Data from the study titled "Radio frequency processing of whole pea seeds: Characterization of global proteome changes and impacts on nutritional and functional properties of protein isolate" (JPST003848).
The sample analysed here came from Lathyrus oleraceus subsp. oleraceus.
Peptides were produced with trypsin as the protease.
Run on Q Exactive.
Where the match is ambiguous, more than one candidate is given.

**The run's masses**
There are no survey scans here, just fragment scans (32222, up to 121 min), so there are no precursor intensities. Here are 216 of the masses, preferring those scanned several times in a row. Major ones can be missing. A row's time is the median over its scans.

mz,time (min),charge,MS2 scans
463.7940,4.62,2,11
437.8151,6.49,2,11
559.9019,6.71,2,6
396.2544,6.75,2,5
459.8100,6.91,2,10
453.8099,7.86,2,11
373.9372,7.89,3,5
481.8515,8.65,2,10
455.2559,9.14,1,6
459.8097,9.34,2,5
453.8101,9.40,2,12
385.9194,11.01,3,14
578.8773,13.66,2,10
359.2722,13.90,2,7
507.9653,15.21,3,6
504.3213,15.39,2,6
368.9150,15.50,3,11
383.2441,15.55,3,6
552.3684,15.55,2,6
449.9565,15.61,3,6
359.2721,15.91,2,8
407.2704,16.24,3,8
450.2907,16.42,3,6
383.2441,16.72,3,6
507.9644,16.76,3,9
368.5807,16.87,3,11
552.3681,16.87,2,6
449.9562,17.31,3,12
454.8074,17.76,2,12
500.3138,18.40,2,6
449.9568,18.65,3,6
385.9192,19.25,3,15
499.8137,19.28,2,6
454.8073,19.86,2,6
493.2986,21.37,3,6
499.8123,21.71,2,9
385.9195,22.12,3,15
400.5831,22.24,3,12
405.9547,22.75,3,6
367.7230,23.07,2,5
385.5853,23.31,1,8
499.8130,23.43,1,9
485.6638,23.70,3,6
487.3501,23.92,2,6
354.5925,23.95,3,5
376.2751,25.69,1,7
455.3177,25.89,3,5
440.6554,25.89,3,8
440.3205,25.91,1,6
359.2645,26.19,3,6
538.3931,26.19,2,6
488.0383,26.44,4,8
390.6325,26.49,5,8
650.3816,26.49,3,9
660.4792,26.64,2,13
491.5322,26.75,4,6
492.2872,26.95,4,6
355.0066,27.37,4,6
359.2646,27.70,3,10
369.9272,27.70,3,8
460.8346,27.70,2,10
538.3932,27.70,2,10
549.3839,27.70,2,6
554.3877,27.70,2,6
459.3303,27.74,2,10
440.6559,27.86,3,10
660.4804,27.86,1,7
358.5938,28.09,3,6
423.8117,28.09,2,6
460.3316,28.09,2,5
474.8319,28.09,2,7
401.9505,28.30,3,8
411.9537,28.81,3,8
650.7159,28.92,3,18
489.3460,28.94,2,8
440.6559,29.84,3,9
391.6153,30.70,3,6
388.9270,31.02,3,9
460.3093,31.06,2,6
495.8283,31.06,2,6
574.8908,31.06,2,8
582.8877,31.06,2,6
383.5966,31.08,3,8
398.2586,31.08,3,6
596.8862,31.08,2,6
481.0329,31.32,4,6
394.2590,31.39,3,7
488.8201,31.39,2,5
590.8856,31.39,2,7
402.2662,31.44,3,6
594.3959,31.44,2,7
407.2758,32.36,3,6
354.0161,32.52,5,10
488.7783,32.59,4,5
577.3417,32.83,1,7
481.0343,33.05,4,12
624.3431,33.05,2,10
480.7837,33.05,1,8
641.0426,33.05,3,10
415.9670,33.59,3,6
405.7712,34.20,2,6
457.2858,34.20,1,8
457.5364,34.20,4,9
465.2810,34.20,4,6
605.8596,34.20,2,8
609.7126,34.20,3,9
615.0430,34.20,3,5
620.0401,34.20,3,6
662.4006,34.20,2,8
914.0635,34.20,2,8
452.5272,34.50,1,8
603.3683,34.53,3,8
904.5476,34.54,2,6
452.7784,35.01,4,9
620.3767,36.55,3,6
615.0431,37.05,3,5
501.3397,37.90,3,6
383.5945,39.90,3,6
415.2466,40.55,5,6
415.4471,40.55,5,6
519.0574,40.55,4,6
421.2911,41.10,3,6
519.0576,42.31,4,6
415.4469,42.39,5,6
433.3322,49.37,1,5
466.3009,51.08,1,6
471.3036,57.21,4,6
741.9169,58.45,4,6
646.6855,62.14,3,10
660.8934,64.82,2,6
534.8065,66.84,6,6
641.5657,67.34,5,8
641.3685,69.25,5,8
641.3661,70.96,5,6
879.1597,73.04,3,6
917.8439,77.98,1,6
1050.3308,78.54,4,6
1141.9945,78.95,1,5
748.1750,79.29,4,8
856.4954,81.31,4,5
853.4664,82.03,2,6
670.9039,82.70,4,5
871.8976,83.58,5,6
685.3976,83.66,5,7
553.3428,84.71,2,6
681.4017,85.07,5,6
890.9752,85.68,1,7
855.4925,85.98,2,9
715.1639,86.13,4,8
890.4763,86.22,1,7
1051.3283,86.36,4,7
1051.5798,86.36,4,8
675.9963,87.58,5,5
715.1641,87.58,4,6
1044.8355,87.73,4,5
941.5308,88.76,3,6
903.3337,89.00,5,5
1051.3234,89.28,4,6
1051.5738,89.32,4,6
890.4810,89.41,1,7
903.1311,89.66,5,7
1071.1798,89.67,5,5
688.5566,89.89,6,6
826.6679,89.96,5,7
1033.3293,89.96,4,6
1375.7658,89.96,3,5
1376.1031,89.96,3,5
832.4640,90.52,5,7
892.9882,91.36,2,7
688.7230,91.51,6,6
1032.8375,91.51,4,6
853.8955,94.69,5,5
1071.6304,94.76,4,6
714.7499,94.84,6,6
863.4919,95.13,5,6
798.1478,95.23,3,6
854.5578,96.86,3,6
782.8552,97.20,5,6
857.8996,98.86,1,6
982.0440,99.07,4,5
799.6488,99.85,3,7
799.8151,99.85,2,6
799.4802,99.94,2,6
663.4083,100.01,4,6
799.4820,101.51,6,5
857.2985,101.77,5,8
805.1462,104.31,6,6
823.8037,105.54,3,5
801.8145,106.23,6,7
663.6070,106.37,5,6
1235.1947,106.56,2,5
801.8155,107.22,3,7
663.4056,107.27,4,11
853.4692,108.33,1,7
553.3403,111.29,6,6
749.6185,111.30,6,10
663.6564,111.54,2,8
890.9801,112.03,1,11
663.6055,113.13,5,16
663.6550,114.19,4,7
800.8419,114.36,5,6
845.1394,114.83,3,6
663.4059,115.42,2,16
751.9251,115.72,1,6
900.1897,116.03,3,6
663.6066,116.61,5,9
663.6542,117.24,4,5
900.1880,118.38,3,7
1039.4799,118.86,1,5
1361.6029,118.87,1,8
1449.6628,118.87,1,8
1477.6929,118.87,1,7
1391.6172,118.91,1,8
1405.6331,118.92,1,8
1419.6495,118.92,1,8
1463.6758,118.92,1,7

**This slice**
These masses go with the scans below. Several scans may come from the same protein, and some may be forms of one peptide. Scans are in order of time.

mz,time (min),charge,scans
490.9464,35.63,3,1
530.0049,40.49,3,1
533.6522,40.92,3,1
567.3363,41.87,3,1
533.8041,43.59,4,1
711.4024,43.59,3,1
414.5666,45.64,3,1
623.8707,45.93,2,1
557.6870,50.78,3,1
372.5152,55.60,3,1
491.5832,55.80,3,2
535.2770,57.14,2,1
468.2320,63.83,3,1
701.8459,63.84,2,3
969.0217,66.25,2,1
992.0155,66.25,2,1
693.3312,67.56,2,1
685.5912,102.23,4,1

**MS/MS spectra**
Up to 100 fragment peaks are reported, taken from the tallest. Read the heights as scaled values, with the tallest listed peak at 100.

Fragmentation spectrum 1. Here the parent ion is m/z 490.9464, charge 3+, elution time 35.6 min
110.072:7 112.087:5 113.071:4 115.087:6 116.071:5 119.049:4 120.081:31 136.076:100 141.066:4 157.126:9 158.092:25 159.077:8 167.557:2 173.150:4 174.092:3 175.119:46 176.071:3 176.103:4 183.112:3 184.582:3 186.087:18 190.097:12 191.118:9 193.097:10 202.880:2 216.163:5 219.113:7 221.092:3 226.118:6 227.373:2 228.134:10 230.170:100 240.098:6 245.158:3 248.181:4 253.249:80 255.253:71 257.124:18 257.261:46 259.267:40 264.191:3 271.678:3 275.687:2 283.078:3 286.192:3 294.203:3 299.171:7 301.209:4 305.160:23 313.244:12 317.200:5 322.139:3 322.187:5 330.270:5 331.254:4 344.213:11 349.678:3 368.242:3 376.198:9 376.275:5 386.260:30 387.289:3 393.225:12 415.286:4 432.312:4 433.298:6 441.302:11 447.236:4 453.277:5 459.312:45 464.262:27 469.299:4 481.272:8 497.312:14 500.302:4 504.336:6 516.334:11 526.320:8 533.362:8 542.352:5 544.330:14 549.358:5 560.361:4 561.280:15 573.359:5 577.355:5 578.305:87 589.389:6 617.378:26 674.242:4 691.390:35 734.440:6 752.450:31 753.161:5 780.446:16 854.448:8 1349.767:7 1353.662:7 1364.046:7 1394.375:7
Match: TK[+229.1629]TGYINAAFR, very high, 99%
Protein: Albumin-2 (P08688)
Assignments: 175.119 [y1] | 322.187 [y2] | 393.225 [y3] | 464.262 [y4] | 578.305 [y5] | 691.390 [y6] | 854.448 [y7] | 459.312 [b2] | 560.361 [b3] | 617.378 [b4] | 780.446 [b5] | 158.092 [y1-NH3] | 305.160 [y2-NH3] | 376.198 [y3-NH3] | 447.236 [y4-NH3] | 561.280 [y5-NH3] | 441.302 [b2-H2O] | 542.352 [b3-H2O] | 271.678 [b3-H2O 2+] | 589.389 [a4] | 752.450 [a5] | 257.124 [internal NAA] | 299.171 [internal INA] | 322.139 [internal TGY] | 516.334 [internal K[+229.1629]TG] | 112.087 [immonium R-NH3] | 120.081 [immonium F] | 136.076 [immonium Y] | 230.170 [cleaved tag]

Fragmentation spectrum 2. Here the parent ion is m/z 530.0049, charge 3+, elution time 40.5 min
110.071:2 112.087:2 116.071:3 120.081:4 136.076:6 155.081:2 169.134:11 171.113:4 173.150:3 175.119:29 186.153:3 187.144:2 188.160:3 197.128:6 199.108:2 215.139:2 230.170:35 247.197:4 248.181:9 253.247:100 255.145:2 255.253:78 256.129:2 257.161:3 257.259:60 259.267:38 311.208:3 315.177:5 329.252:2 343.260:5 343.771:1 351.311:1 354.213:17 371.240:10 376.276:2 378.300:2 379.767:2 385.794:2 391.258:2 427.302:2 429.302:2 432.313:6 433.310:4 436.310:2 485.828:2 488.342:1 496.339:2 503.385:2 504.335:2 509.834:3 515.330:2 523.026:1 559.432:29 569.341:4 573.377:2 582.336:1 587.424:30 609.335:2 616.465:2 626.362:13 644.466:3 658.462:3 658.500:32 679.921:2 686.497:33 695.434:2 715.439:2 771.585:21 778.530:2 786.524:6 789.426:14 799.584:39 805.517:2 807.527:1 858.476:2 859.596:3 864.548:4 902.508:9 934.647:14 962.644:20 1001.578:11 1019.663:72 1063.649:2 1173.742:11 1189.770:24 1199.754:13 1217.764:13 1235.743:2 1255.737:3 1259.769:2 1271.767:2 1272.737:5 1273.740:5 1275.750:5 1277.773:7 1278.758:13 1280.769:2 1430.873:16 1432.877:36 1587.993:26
Match: [+229.1629]-K[+229.1629]VLYGPTPVR, very high, 99%
Protein: Albumin-2 (P08688)
Assignments: 175.119 [y1] | 371.240 [y3] | 569.341 [y5] | 626.362 [y6] | 789.426 [y7] | 902.508 [y8] | 1001.578 [y9] | 587.424 [b1] | 686.497 [b2] | 799.584 [b3] | 962.644 [b4] | 1019.663 [b5] | 1217.764 [b7] | 257.161 [y2-NH3] | 354.213 [y3-NH3] | 609.335 [y6-NH3] | 1199.754 [b7-H2O] | 559.432 [a1] | 658.500 [a2] | 771.585 [a3] | 934.647 [a4] | 1189.770 [a7] | 1587.993 [precursor] | 256.129 [internal GPT] | 112.087 [immonium R-NH3] | 136.076 [immonium Y] | 230.170 [cleaved tag]

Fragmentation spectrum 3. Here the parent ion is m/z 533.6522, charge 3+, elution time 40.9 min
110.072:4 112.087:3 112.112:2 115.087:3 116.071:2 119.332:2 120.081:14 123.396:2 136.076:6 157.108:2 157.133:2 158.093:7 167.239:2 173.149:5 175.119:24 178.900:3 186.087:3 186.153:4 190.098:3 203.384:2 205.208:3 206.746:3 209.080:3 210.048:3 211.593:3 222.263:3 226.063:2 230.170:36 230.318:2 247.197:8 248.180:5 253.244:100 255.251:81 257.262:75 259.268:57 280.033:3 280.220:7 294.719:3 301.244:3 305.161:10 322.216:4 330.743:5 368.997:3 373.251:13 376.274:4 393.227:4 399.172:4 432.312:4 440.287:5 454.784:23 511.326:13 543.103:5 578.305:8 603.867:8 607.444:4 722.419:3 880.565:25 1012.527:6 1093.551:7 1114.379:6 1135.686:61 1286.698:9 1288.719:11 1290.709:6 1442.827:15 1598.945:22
Relative to scan 1, the neutral mass is about 128.12 Da heavier. The peaks in common include scan 1's y1, y3 and y5.
Match: [+229.1629]-K[+229.1629]TGYINAAFR, very high, 99%
Protein: Albumin-2 (P08688)
Assignments: 175.119 [y1] | 393.227 [y3] | 578.305 [y5] | 1012.527 [y9] | 373.251 [b3 2+] | 454.784 [b4 2+] | 511.326 [b5 2+] | 1135.686 [b6] | 603.867 [b7 2+] | 157.108 [y1-H2O] | 158.093 [y1-NH3] | 305.161 [y2-NH3] | 1598.945 [precursor] | 112.087 [immonium R-NH3] | 120.081 [immonium F] | 136.076 [immonium Y] | 230.170 [cleaved tag]

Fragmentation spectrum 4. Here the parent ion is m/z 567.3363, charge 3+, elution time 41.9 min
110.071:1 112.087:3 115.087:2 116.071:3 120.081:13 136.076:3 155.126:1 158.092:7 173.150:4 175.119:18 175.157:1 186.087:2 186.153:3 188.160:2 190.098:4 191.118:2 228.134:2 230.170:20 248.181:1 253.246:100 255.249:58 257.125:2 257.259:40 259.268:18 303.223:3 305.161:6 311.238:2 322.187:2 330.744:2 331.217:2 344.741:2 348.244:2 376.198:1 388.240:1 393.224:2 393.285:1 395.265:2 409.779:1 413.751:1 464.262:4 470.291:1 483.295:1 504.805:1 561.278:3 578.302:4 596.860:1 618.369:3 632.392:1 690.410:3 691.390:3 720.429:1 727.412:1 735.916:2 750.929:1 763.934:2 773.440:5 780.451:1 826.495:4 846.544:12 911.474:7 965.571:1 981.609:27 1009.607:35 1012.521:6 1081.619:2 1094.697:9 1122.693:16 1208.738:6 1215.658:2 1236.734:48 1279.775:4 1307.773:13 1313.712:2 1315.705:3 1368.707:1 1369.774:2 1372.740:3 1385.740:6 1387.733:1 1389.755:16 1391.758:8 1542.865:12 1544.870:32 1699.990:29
Compared with scan 1, this peptide measures about 229.17 Da heavier. Recurring here: scan 1's y1, y2, y3, y4, y5 and y6. Moved by the same mass: scan 1's b4 to 846.544, b5 to 1009.607.
Match: [+229.1629]-TK[+229.1629]TGYINAAFR, very high, 99%
Protein: Albumin-2 (P08688)
Assignments: 175.119 [y1] | 322.187 [y2] | 393.224 [y3] | 464.262 [y4] | 578.302 [y5] | 691.390 [y6] | 911.474 [y8] | 1012.521 [y9] | 1369.774 [y10] | 331.217 [b1] | 344.741 [b2 2+] | 395.265 [b3 2+] | 846.544 [b4] | 1009.607 [b5] | 1122.693 [b6] | 1236.734 [b7] | 1307.773 [b8] | 158.092 [y1-NH3] | 305.161 [y2-NH3] | 376.198 [y3-NH3] | 561.278 [y5-NH3] | 303.223 [a1] | 981.609 [a5] | 1094.697 [a6] | 1208.738 [a7] | 1279.775 [a8] | 1699.990 [precursor] | 257.125 [internal NAA] | 112.087 [immonium R-NH3] | 120.081 [immonium F] | 136.076 [immonium Y] | 230.170 [cleaved tag]

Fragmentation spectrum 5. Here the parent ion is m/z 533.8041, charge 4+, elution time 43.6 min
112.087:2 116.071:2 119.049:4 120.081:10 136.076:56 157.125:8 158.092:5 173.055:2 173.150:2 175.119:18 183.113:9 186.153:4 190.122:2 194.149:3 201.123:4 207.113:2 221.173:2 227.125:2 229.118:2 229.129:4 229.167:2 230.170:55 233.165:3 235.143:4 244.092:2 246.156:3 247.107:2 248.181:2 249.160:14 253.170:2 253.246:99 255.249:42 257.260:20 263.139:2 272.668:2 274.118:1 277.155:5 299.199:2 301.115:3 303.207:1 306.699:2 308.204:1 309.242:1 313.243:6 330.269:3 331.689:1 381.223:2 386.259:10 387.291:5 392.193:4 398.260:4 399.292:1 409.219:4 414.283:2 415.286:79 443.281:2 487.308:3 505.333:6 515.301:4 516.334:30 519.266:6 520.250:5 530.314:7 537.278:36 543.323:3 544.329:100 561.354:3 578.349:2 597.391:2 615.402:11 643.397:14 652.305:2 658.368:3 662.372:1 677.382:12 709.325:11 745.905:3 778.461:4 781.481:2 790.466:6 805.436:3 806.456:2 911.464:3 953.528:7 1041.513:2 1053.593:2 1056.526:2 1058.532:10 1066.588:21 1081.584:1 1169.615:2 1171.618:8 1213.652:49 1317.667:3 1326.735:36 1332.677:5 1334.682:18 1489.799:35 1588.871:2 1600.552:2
Match: GK[+229.1629]EVYLFK[+229.1629]GDQYAR, very high, 99%
Protein: Albumin-2 (P08688)
Assignments: 175.119 [y1] | 246.156 [y2] | 409.219 [y3] | 537.278 [y4] | 652.305 [y5] | 709.325 [y6] | 1066.588 [y7] | 1213.652 [y8] | 1326.735 [y9] | 1489.799 [y10] | 1588.871 [y11] | 415.286 [b2] | 544.329 [b3] | 272.668 [b3 2+] | 643.397 [b4] | 806.456 [b5] | 158.092 [y1-NH3] | 229.129 [y2-NH3] | 392.193 [y3-NH3] | 519.266 [y4-H2O] | 520.250 [y4-NH3] | 398.260 [b2-NH3] | 387.291 [a2] | 516.334 [a3] | 615.402 [a4] | 778.461 [a5] | 173.055 [internal GD] | 201.123 [internal EV-CO] | 229.118 [internal EV] | 235.143 [internal VY-CO] | 244.092 [internal DQ] | 249.160 [internal YL-CO] | 263.139 [internal VY] | 277.155 [internal YL] | 301.115 [internal GDQ] | 487.308 [internal K[+229.1629]E] | 505.333 [internal FK[+229.1629]] | 530.314 [internal K[+229.1629]GD] | 658.368 [internal K[+229.1629]GDQ] | 677.382 [internal FK[+229.1629]GD] | 781.481 [internal YLFK[+229.1629]] | 112.087 [immonium R-NH3] | 120.081 [immonium F] | 136.076 [immonium Y] | 230.170 [cleaved tag]

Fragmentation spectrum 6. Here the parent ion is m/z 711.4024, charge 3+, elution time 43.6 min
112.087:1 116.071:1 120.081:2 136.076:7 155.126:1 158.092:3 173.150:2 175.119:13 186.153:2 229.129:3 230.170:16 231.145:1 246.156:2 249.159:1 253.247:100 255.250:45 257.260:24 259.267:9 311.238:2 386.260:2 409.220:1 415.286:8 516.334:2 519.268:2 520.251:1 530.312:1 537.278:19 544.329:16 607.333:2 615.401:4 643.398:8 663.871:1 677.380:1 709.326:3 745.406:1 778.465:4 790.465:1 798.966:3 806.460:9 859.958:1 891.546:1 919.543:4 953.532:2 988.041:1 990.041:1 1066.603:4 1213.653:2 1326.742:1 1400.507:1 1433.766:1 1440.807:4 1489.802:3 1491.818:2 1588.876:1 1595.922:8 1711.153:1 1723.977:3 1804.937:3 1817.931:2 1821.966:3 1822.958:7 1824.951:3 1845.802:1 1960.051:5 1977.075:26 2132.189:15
Same neutral mass as scan 5, at another charge and at about the same time. Shared peaks include scan 5's y2, y3, y4, y6, y8, y9, y10 and y11.
Match: GK[+229.1629]EVYLFK[+229.1629]GDQYAR, very high, 99%
Protein: Albumin-2 (P08688)
Assignments: 175.119 [y1] | 246.156 [y2] | 409.220 [y3] | 537.278 [y4] | 709.326 [y6] | 1213.653 [y8] | 607.333 [y8 2+] | 1326.742 [y9] | 663.871 [y9 2+] | 1489.802 [y10] | 745.406 [y10 2+] | 1588.876 [y11] | 415.286 [b2] | 544.329 [b3] | 643.398 [b4] | 806.460 [b5] | 919.543 [b6] | 1595.922 [b10] | 1723.977 [b11] | 158.092 [y1-NH3] | 229.129 [y2-NH3] | 519.268 [y4-H2O] | 520.251 [y4-NH3] | 516.334 [a3] | 615.401 [a4] | 778.465 [a5] | 891.546 [a6] | 1066.603 [precursor 2+] | 2132.189 [precursor] | 530.312 [internal K[+229.1629]GD] | 677.380 [internal FK[+229.1629]GD] | 112.087 [immonium R-NH3] | 120.081 [immonium F] | 136.076 [immonium Y] | 230.170 [cleaved tag]

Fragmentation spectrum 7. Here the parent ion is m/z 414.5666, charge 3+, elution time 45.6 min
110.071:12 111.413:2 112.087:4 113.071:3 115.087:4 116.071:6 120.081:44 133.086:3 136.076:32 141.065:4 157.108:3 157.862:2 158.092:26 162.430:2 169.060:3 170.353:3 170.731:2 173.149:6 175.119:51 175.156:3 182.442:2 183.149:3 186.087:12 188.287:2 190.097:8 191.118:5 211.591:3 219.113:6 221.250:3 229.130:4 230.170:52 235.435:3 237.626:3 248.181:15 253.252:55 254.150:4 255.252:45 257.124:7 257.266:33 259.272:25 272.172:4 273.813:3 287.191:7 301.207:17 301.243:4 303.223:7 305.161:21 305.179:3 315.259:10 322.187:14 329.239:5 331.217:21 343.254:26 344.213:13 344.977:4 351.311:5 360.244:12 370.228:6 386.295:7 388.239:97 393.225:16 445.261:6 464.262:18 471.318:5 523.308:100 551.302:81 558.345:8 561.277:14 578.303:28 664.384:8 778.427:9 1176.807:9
Relative to scan 1, this peptide measures about 229.14 Da lighter. Recurring here: scan 1's y1, y2, y3, y4 and y5. Moved by the same mass: scan 1's b3 to 331.217 (b1 here), b4 to 388.239 (b2 here), b5 to 551.302 (b3 here).
Match: [+229.1629]-TGYINAAFR, very high, 99%
Protein: Albumin-2 (P08688)
Assignments: 175.119 [y1] | 322.187 [y2] | 393.225 [y3] | 464.262 [y4] | 578.303 [y5] | 331.217 [b1] | 388.239 [b2] | 551.302 [b3] | 664.384 [b4] | 778.427 [b5] | 157.108 [y1-H2O] | 158.092 [y1-NH3] | 305.161 [y2-NH3] | 561.277 [y5-NH3] | 370.228 [b2-H2O] | 303.223 [a1] | 360.244 [a2] | 523.308 [a3] | 186.087 [internal NA] | 191.118 [internal AF-CO] | 219.113 [internal AF] | 257.124 [internal NAA] | 112.087 [immonium R-NH3] | 120.081 [immonium F] | 136.076 [immonium Y] | 230.170 [cleaved tag]

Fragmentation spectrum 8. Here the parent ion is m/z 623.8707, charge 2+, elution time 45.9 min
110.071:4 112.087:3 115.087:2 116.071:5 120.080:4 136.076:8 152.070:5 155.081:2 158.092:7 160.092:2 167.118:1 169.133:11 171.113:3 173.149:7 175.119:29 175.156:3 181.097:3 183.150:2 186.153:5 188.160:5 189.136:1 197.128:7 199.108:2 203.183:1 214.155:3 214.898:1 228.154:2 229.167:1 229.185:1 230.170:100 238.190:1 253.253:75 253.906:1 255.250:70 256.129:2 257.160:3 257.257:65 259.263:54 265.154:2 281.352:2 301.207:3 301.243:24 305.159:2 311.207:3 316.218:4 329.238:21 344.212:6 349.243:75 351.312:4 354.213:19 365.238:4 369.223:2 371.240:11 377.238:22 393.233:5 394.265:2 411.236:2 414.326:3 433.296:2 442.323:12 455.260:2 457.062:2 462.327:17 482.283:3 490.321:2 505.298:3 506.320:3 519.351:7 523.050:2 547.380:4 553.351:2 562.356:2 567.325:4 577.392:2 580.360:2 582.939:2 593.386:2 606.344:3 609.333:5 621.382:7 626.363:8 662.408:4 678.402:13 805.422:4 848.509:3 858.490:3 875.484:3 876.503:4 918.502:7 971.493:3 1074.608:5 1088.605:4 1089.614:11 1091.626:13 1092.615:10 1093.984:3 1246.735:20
Match: none found

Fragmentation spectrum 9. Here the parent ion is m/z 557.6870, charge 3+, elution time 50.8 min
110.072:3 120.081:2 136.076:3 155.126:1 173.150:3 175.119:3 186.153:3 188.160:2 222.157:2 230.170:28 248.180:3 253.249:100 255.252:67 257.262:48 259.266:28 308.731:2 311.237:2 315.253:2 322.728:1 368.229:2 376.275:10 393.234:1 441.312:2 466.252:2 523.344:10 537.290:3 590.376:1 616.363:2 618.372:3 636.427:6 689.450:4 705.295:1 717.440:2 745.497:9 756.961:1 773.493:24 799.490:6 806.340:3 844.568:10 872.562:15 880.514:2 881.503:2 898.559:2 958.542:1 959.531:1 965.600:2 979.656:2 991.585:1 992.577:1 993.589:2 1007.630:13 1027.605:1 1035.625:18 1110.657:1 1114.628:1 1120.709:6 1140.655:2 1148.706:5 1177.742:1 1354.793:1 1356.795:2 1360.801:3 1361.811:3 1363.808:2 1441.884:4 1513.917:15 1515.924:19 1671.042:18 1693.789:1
Match: [+229.1629]-GK[+229.1629]EVYLFK[+229.1629], very high, 99%
Protein: Albumin-2 (P08688)
Assignments: 376.275 [y1] | 523.344 [y2] | 636.427 [y3] | 799.490 [y4] | 898.559 [y5] | 1027.605 [y6] | 322.728 [b2 2+] | 773.493 [b3] | 872.562 [b4] | 1035.625 [b5] | 1148.706 [b6] | 745.497 [a3] | 844.568 [a4] | 1007.630 [a5] | 1120.709 [a6] | 1671.042 [precursor] | 120.081 [immonium F] | 136.076 [immonium Y] | 230.170 [cleaved tag]

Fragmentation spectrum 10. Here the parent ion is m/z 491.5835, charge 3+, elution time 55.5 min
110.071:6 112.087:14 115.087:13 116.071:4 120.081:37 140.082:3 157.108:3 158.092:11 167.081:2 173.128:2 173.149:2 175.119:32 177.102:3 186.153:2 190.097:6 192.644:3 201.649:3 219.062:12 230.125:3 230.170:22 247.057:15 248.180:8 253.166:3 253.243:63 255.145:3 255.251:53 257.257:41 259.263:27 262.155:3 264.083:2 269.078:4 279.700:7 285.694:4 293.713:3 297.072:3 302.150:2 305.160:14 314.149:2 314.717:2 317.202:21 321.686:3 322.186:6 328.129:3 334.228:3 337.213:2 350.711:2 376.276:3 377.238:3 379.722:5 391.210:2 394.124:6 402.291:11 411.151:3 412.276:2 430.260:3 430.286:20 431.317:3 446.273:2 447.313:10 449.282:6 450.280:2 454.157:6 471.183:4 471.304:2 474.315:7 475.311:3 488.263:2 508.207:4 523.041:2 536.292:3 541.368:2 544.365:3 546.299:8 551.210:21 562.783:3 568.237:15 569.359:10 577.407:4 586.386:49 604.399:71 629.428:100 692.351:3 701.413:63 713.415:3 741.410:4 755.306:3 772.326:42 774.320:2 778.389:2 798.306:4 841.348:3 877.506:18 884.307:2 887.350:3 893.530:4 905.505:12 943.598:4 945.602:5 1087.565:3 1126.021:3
Match: [+229.1629]-SIRN[+0.9840]GFPC[+45.9877]FR, high, 90%
Protein: Albumin-2 (P08688)
Assignments: 175.119 [y1] | 322.186 [y2] | 471.183 [y3] | 568.237 [y4] | 772.326 [y6] | 887.350 [y7] | 317.202 [b1] | 430.286 [b2] | 586.386 [b3] | 701.413 [b4] | 379.722 [b5 2+] | 905.505 [b6] | 157.108 [y1-H2O] | 158.092 [y1-NH3] | 305.160 [y2-NH3] | 454.157 [y3-NH3] | 551.210 [y4-NH3] | 755.306 [y6-NH3] | 412.276 [b2-H2O] | 569.359 [b3-NH3] | 741.410 [b5-NH3] | 402.291 [a2] | 877.506 [a6] | 302.150 [internal GFP] | 394.124 [internal FPC[+45.9877]] | 112.087 [immonium R-NH3] | 120.081 [immonium F] | 230.170 [cleaved tag]

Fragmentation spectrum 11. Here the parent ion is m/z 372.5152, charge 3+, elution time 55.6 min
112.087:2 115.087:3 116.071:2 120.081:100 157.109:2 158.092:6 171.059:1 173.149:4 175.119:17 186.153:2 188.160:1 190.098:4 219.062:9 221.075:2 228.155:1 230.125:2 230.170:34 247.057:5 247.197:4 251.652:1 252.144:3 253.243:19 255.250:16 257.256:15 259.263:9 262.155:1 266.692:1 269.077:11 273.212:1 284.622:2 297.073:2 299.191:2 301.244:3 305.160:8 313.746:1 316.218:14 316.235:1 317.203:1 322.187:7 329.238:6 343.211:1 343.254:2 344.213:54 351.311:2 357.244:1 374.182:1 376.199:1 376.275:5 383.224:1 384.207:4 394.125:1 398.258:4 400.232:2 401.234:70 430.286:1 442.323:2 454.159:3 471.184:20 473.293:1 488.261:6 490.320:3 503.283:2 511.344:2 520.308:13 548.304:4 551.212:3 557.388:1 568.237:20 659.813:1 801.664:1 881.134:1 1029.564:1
Relative to scan 10, this peptide measures about 357.20 Da lighter. Recurring here: scan 10's y1, y2, y3 and y4. Shifted by that mass: scan 10's b4 to 344.213 (b1 here), b6 to 548.304 (b3 here).
Match: [+229.1629]-NGFPC[+45.9877]FR, high, 90%
Protein: Albumin-2 (P08688)
Assignments: 175.119 [y1] | 322.187 [y2] | 471.184 [y3] | 568.237 [y4] | 284.622 [y4 2+] | 344.213 [b1] | 401.234 [b2] | 548.304 [b3] | 157.109 [y1-H2O] | 158.092 [y1-NH3] | 305.160 [y2-NH3] | 454.159 [y3-NH3] | 551.212 [y4-NH3] | 383.224 [b2-H2O] | 384.207 [b2-NH3] | 316.218 [a1] | 520.308 [a3] | 219.062 [internal PC[+45.9877]-CO] | 247.057 [internal PC[+45.9877]] | 269.077 [internal C[+45.9877]F-CO] | 297.073 [internal C[+45.9877]F] | 394.125 [internal FPC[+45.9877]] | 112.087 [immonium R-NH3] | 120.081 [immonium F] | 230.170 [cleaved tag]

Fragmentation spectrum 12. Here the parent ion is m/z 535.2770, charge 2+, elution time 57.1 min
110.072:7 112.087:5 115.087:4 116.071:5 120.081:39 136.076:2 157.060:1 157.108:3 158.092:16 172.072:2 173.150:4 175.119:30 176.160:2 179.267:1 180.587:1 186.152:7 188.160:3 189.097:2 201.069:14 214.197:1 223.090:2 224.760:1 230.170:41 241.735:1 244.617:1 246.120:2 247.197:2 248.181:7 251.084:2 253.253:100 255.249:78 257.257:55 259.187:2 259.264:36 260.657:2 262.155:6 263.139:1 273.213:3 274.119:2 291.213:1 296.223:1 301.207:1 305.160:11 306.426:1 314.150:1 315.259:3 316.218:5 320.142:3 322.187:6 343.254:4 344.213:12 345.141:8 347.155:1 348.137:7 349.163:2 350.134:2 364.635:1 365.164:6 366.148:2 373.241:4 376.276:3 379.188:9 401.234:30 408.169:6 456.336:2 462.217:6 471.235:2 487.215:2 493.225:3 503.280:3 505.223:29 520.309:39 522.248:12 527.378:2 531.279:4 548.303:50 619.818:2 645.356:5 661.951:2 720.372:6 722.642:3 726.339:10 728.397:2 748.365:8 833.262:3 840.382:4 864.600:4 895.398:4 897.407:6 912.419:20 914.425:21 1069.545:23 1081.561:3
Relative to scan 11, the neutral mass is about 45.98 Da lighter. Shared peaks include that scan's b1, b2, b3, y1 and y2. Shifted by that mass: scan 11's y4 to 522.248.
Match: [+229.1629]-NGFPCFR, moderate, 75%
Protein: Albumin-2 (P08688), if the peptide is right
Assignments: 175.119 [y1] | 322.187 [y2] | 522.248 [y4] | 726.339 [y6] | 344.213 [b1] | 401.234 [b2] | 548.303 [b3] | 645.356 [b4] | 748.365 [b5] | 157.108 [y1-H2O] | 158.092 [y1-NH3] | 305.160 [y2-NH3] | 408.169 [y3-NH3] | 505.223 [y4-NH3] | 531.279 [b3-NH3] | 316.218 [a1] | 373.241 [a2] | 520.309 [a3] | 720.372 [a5] | 1069.545 [precursor] | 348.137 [internal FPC] | 112.087 [immonium R-NH3] | 120.081 [immonium F] | 230.170 [cleaved tag]

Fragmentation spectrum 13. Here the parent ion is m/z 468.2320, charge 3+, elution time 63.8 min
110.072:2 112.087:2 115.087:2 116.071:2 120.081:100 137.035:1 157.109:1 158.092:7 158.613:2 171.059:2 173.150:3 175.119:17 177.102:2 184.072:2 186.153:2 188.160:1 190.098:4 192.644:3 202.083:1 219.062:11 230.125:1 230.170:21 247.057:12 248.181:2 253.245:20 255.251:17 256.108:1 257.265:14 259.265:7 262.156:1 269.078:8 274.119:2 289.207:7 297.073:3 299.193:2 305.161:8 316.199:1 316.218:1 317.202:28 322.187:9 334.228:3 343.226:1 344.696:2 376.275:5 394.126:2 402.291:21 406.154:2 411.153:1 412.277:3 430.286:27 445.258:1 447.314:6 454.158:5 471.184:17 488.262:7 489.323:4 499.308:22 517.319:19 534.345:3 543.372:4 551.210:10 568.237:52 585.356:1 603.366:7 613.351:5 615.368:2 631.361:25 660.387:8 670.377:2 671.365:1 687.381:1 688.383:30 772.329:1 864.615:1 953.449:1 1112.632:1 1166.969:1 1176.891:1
Compared with scan 11, this peptide measures about 287.15 Da heavier. The peaks in common include that scan's y1, y2, y3 and y4. Shifted by that mass: scan 11's b1 to 631.361 (b4 here), b2 to 688.383 (b5 here).
Match: [+229.1629]-SISNGFPC[+45.9877]FR, high, 90%
Protein: a variant or close relative of Albumin-2 (P08688)
Assignments: 175.119 [y1] | 322.187 [y2] | 471.184 [y3] | 568.237 [y4] | 772.329 [y6] | 317.202 [b1] | 430.286 [b2] | 517.319 [b3] | 631.361 [b4] | 688.383 [b5] | 157.109 [y1-H2O] | 158.092 [y1-NH3] | 305.161 [y2-NH3] | 454.158 [y3-NH3] | 551.210 [y4-NH3] | 412.277 [b2-H2O] | 499.308 [b3-H2O] | 613.351 [b4-H2O] | 670.377 [b5-H2O] | 289.207 [a1] | 402.291 [a2] | 489.323 [a3] | 603.366 [a4] | 660.387 [a5] | 184.072 [internal SN-H2O] | 202.083 [internal SN] | 219.062 [internal PC[+45.9877]-CO] | 247.057 [internal PC[+45.9877]] | 269.078 [internal C[+45.9877]F-CO] | 297.073 [internal C[+45.9877]F] | 394.126 [internal FPC[+45.9877]] | 112.087 [immonium R-NH3] | 120.081 [immonium F] | 230.170 [cleaved tag]

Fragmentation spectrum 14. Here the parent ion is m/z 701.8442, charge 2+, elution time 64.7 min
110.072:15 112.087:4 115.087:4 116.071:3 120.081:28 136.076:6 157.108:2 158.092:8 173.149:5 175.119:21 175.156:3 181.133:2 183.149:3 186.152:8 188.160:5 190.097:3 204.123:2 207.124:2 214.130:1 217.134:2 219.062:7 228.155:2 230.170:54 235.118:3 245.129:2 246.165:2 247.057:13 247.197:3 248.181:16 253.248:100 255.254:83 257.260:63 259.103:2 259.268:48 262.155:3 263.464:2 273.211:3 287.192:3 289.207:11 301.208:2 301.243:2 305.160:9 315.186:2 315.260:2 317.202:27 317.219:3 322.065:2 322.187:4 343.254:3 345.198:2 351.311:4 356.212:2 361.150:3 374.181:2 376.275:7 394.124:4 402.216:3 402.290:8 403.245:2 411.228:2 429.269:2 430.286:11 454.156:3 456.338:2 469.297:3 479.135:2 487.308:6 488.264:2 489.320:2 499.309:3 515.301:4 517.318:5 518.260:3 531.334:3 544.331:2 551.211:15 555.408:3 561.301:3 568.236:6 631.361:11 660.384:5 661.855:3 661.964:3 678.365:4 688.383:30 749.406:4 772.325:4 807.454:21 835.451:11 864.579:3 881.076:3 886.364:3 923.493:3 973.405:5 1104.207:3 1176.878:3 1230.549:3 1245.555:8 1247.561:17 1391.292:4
The same neutral mass as scan 13, at another charge. Recurring here: scan 13's b2, b3, b4, b5, y1, y2, y4 and y6.
Match: [+229.1629]-SISNGFPC[+45.9877]FR, high, 90%
Protein: a variant or close relative of Albumin-2 (P08688)
Assignments: 175.119 [y1] | 322.187 [y2] | 568.236 [y4] | 772.325 [y6] | 886.364 [y7] | 973.405 [y8] | 317.202 [b1] | 430.286 [b2] | 517.318 [b3] | 631.361 [b4] | 688.383 [b5] | 835.451 [b6] | 157.108 [y1-H2O] | 158.092 [y1-NH3] | 305.160 [y2-NH3] | 454.156 [y3-NH3] | 551.211 [y4-NH3] | 499.309 [b3-H2O] | 289.207 [a1] | 402.290 [a2] | 489.320 [a3] | 660.384 [a5] | 807.454 [a6] | 259.103 [internal SNG] | 394.124 [internal FPC[+45.9877]] | 112.087 [immonium R-NH3] | 120.081 [immonium F] | 230.170 [cleaved tag]

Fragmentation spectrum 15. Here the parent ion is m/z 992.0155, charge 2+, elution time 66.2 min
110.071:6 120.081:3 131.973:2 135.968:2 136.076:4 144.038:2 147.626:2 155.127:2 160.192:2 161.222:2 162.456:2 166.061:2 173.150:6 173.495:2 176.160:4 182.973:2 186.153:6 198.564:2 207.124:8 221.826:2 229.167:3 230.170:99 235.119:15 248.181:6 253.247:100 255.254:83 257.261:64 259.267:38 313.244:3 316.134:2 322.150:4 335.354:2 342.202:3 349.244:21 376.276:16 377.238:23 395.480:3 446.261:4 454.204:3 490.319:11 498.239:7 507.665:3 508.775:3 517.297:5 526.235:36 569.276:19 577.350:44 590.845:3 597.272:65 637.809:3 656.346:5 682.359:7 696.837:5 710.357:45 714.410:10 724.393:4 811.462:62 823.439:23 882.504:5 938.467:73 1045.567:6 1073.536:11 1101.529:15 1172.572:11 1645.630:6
Match: [+229.1629]-FC[+45.9877]ALIDYAPHSNK[+229.1629], high, 90%
Protein: Albumin-2 (P08688)
Assignments: 376.276 [y1] | 490.319 [y2] | 577.350 [y3] | 714.410 [y4] | 811.462 [y5] | 882.504 [y6] | 1045.567 [y7] | 377.238 [b1] | 526.235 [b2] | 597.272 [b3] | 710.357 [b4] | 823.439 [b5] | 938.467 [b6] | 1101.529 [b7] | 1172.572 [b8] | 349.244 [a1] | 498.239 [a2] | 569.276 [a3] | 682.359 [a4] | 1073.536 [a7] | 207.124 [internal PH-CO] | 235.119 [internal PH] | 322.150 [internal PHS] | 342.202 [internal LID] | 110.071 [immonium H] | 120.081 [immonium F] | 136.076 [immonium Y] | 230.170 [cleaved tag]

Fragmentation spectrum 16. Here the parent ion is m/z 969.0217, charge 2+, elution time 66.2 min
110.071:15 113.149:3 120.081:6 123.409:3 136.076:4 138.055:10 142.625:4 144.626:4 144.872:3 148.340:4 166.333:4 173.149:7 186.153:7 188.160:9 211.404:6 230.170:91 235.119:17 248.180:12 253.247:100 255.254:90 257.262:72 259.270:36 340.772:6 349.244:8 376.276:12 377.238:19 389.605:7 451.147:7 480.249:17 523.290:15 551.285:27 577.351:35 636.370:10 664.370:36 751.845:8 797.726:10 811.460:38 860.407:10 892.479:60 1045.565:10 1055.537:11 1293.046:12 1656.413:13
Against scan 15, the neutral mass is about 45.99 Da lighter. Shared peaks include scan 15's b1, y1, y3, y5 and y7. Shifted by that mass: scan 15's b2 to 480.249, b3 to 551.285, b4 to 664.370, b6 to 892.479, b7 to 1055.537.
Match: [+229.1629]-FCALIDYAPHSNK[+229.1629], high, 90%
Protein: Albumin-2 (P08688)
Assignments: 376.276 [y1] | 577.351 [y3] | 811.460 [y5] | 1045.565 [y7] | 523.290 [y7 2+] | 377.238 [b1] | 480.249 [b2] | 551.285 [b3] | 664.370 [b4] | 892.479 [b6] | 1055.537 [b7] | 349.244 [a1] | 636.370 [a4] | 110.071 [immonium H] | 120.081 [immonium F] | 136.076 [immonium Y] | 230.170 [cleaved tag]

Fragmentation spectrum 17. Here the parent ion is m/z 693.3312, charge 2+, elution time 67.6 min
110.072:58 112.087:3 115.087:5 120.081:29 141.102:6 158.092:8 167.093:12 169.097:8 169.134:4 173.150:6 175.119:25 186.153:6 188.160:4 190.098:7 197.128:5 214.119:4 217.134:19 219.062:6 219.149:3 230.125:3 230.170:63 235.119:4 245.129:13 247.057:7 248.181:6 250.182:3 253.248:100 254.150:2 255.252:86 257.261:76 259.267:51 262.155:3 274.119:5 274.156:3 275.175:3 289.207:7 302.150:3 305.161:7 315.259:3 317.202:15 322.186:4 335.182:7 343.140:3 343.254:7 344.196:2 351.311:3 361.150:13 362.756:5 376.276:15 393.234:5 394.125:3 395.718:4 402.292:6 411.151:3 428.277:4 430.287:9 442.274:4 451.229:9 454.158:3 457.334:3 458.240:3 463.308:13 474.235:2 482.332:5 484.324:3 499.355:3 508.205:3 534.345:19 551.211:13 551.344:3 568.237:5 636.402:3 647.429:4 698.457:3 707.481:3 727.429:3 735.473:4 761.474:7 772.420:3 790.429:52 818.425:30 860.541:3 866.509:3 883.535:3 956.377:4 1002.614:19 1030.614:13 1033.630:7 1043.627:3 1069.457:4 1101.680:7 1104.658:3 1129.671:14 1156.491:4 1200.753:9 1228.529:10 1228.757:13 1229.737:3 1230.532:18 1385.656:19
Match: [+229.1629]-SISN[-17.0265]GFPC[+45.9877]FR, very low, 35%
Protein: a variant or close relative of Albumin-2 (P08688), if the peptide is right
Assignments: 175.119 [y1] | 322.186 [y2] | 568.237 [y4] | 956.377 [y8] | 1069.457 [y9] | 317.202 [b1] | 430.287 [b2] | 818.425 [b6] | 158.092 [y1-NH3] | 305.161 [y2-NH3] | 454.158 [y3-NH3] | 551.211 [y4-NH3] | 289.207 [a1] | 402.292 [a2] | 790.429 [a6] | 1385.656 [precursor] | 112.087 [immonium R-NH3] | 120.081 [immonium F] | 230.170 [cleaved tag]

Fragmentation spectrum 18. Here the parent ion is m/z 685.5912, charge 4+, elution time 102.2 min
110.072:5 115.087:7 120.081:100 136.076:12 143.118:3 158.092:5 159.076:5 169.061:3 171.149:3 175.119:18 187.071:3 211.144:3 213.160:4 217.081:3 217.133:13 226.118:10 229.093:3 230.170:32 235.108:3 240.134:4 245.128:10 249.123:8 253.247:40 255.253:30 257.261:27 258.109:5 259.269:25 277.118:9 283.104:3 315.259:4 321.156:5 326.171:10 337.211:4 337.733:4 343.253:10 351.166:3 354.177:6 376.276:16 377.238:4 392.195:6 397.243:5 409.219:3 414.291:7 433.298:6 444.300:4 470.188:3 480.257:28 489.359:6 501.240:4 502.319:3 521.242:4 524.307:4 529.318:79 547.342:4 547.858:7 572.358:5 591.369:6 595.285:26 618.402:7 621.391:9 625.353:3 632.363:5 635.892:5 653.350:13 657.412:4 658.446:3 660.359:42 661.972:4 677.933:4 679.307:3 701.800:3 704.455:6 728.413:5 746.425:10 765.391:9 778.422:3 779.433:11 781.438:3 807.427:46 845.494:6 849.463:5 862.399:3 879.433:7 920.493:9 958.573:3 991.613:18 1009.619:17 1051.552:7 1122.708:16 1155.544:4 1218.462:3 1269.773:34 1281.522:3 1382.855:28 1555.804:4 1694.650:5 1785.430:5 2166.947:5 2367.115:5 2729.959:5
Match: [+229.1629]-IADMFPFFEGTVFENGIDAAYR, very high, 99%
Protein: Albumin-2 (P08688)
Assignments: 175.119 [y1] | 409.219 [y3] | 480.257 [y4] | 595.285 [y5] | 765.391 [y7] | 879.433 [y8] | 1155.544 [y10] | 343.253 [b1] | 414.291 [b2] | 529.318 [b3] | 660.359 [b4] | 807.427 [b5] | 1051.552 [b7] | 158.092 [y1-NH3] | 321.156 [y2-NH3] | 392.195 [y3-NH3] | 862.399 [y8-NH3] | 315.259 [a1] | 632.363 [a4] | 779.433 [a5] | 258.109 [internal DAA] | 521.242 [internal PFFE] | 679.307 [internal PFFEGT] | 120.081 [immonium F] | 136.076 [immonium Y] | 230.170 [cleaved tag]
Probable co-eluting peptide: [+229.1629]-LAGTSSVINNLPLDVVAATFNLQR/4 at m/z 686.39, with 572.358 [b4] | 746.425 [b6] | 778.422 [y6] | 845.494 [b7] | 849.463 [y7] | 920.493 [y8] | 958.573 [b8]

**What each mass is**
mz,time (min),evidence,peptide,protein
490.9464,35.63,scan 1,TK[+229.1629]TGYINAAFR,Albumin-2 (P08688)
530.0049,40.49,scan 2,[+229.1629]-K[+229.1629]VLYGPTPVR,Albumin-2 (P08688)
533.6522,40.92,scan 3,[+229.1629]-K[+229.1629]TGYINAAFR,Albumin-2 (P08688)
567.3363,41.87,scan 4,[+229.1629]-TK[+229.1629]TGYINAAFR,Albumin-2 (P08688)
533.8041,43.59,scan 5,GK[+229.1629]EVYLFK[+229.1629]GDQYAR,Albumin-2 (P08688)
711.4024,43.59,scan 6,GK[+229.1629]EVYLFK[+229.1629]GDQYAR,Albumin-2 (P08688)
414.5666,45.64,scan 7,[+229.1629]-TGYINAAFR,Albumin-2 (P08688)
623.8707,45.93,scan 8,unassigned,-
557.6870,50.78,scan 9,[+229.1629]-GK[+229.1629]EVYLFK[+229.1629],Albumin-2 (P08688)
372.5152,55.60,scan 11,[+229.1629]-NGFPC[+45.9877]FR,Albumin-2 (P08688)
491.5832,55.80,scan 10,[+229.1629]-SIRN[+0.9840]GFPC[+45.9877]FR,Albumin-2 (P08688)
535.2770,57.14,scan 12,[+229.1629]-NGFPCFR (uncertain),"Albumin-2 (P08688), if the peptide is right"
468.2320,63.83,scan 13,[+229.1629]-SISNGFPC[+45.9877]FR,a variant or close relative of Albumin-2 (P08688)
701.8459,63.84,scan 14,[+229.1629]-SISNGFPC[+45.9877]FR,a variant or close relative of Albumin-2 (P08688)
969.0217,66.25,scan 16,[+229.1629]-FCALIDYAPHSNK[+229.1629],Albumin-2 (P08688)
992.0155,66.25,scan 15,[+229.1629]-FC[+45.9877]ALIDYAPHSNK[+229.1629],Albumin-2 (P08688)
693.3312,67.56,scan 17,[+229.1629]-SISN[-17.0265]GFPC[+45.9877]FR (only a guess),"a variant or close relative of Albumin-2 (P08688), if the peptide is right"
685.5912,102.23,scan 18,[+229.1629]-IADMFPFFEGTVFENGIDAAYR,Albumin-2 (P08688)

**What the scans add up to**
- Scans 1, 2, 3, 4, 5, 6, 7, 9, 10, 11, 13, 14, 15, 16 and 18: 11 peptides of Albumin-2 (P08688) or of its close relatives. Scans 12 and 17 may belong here too.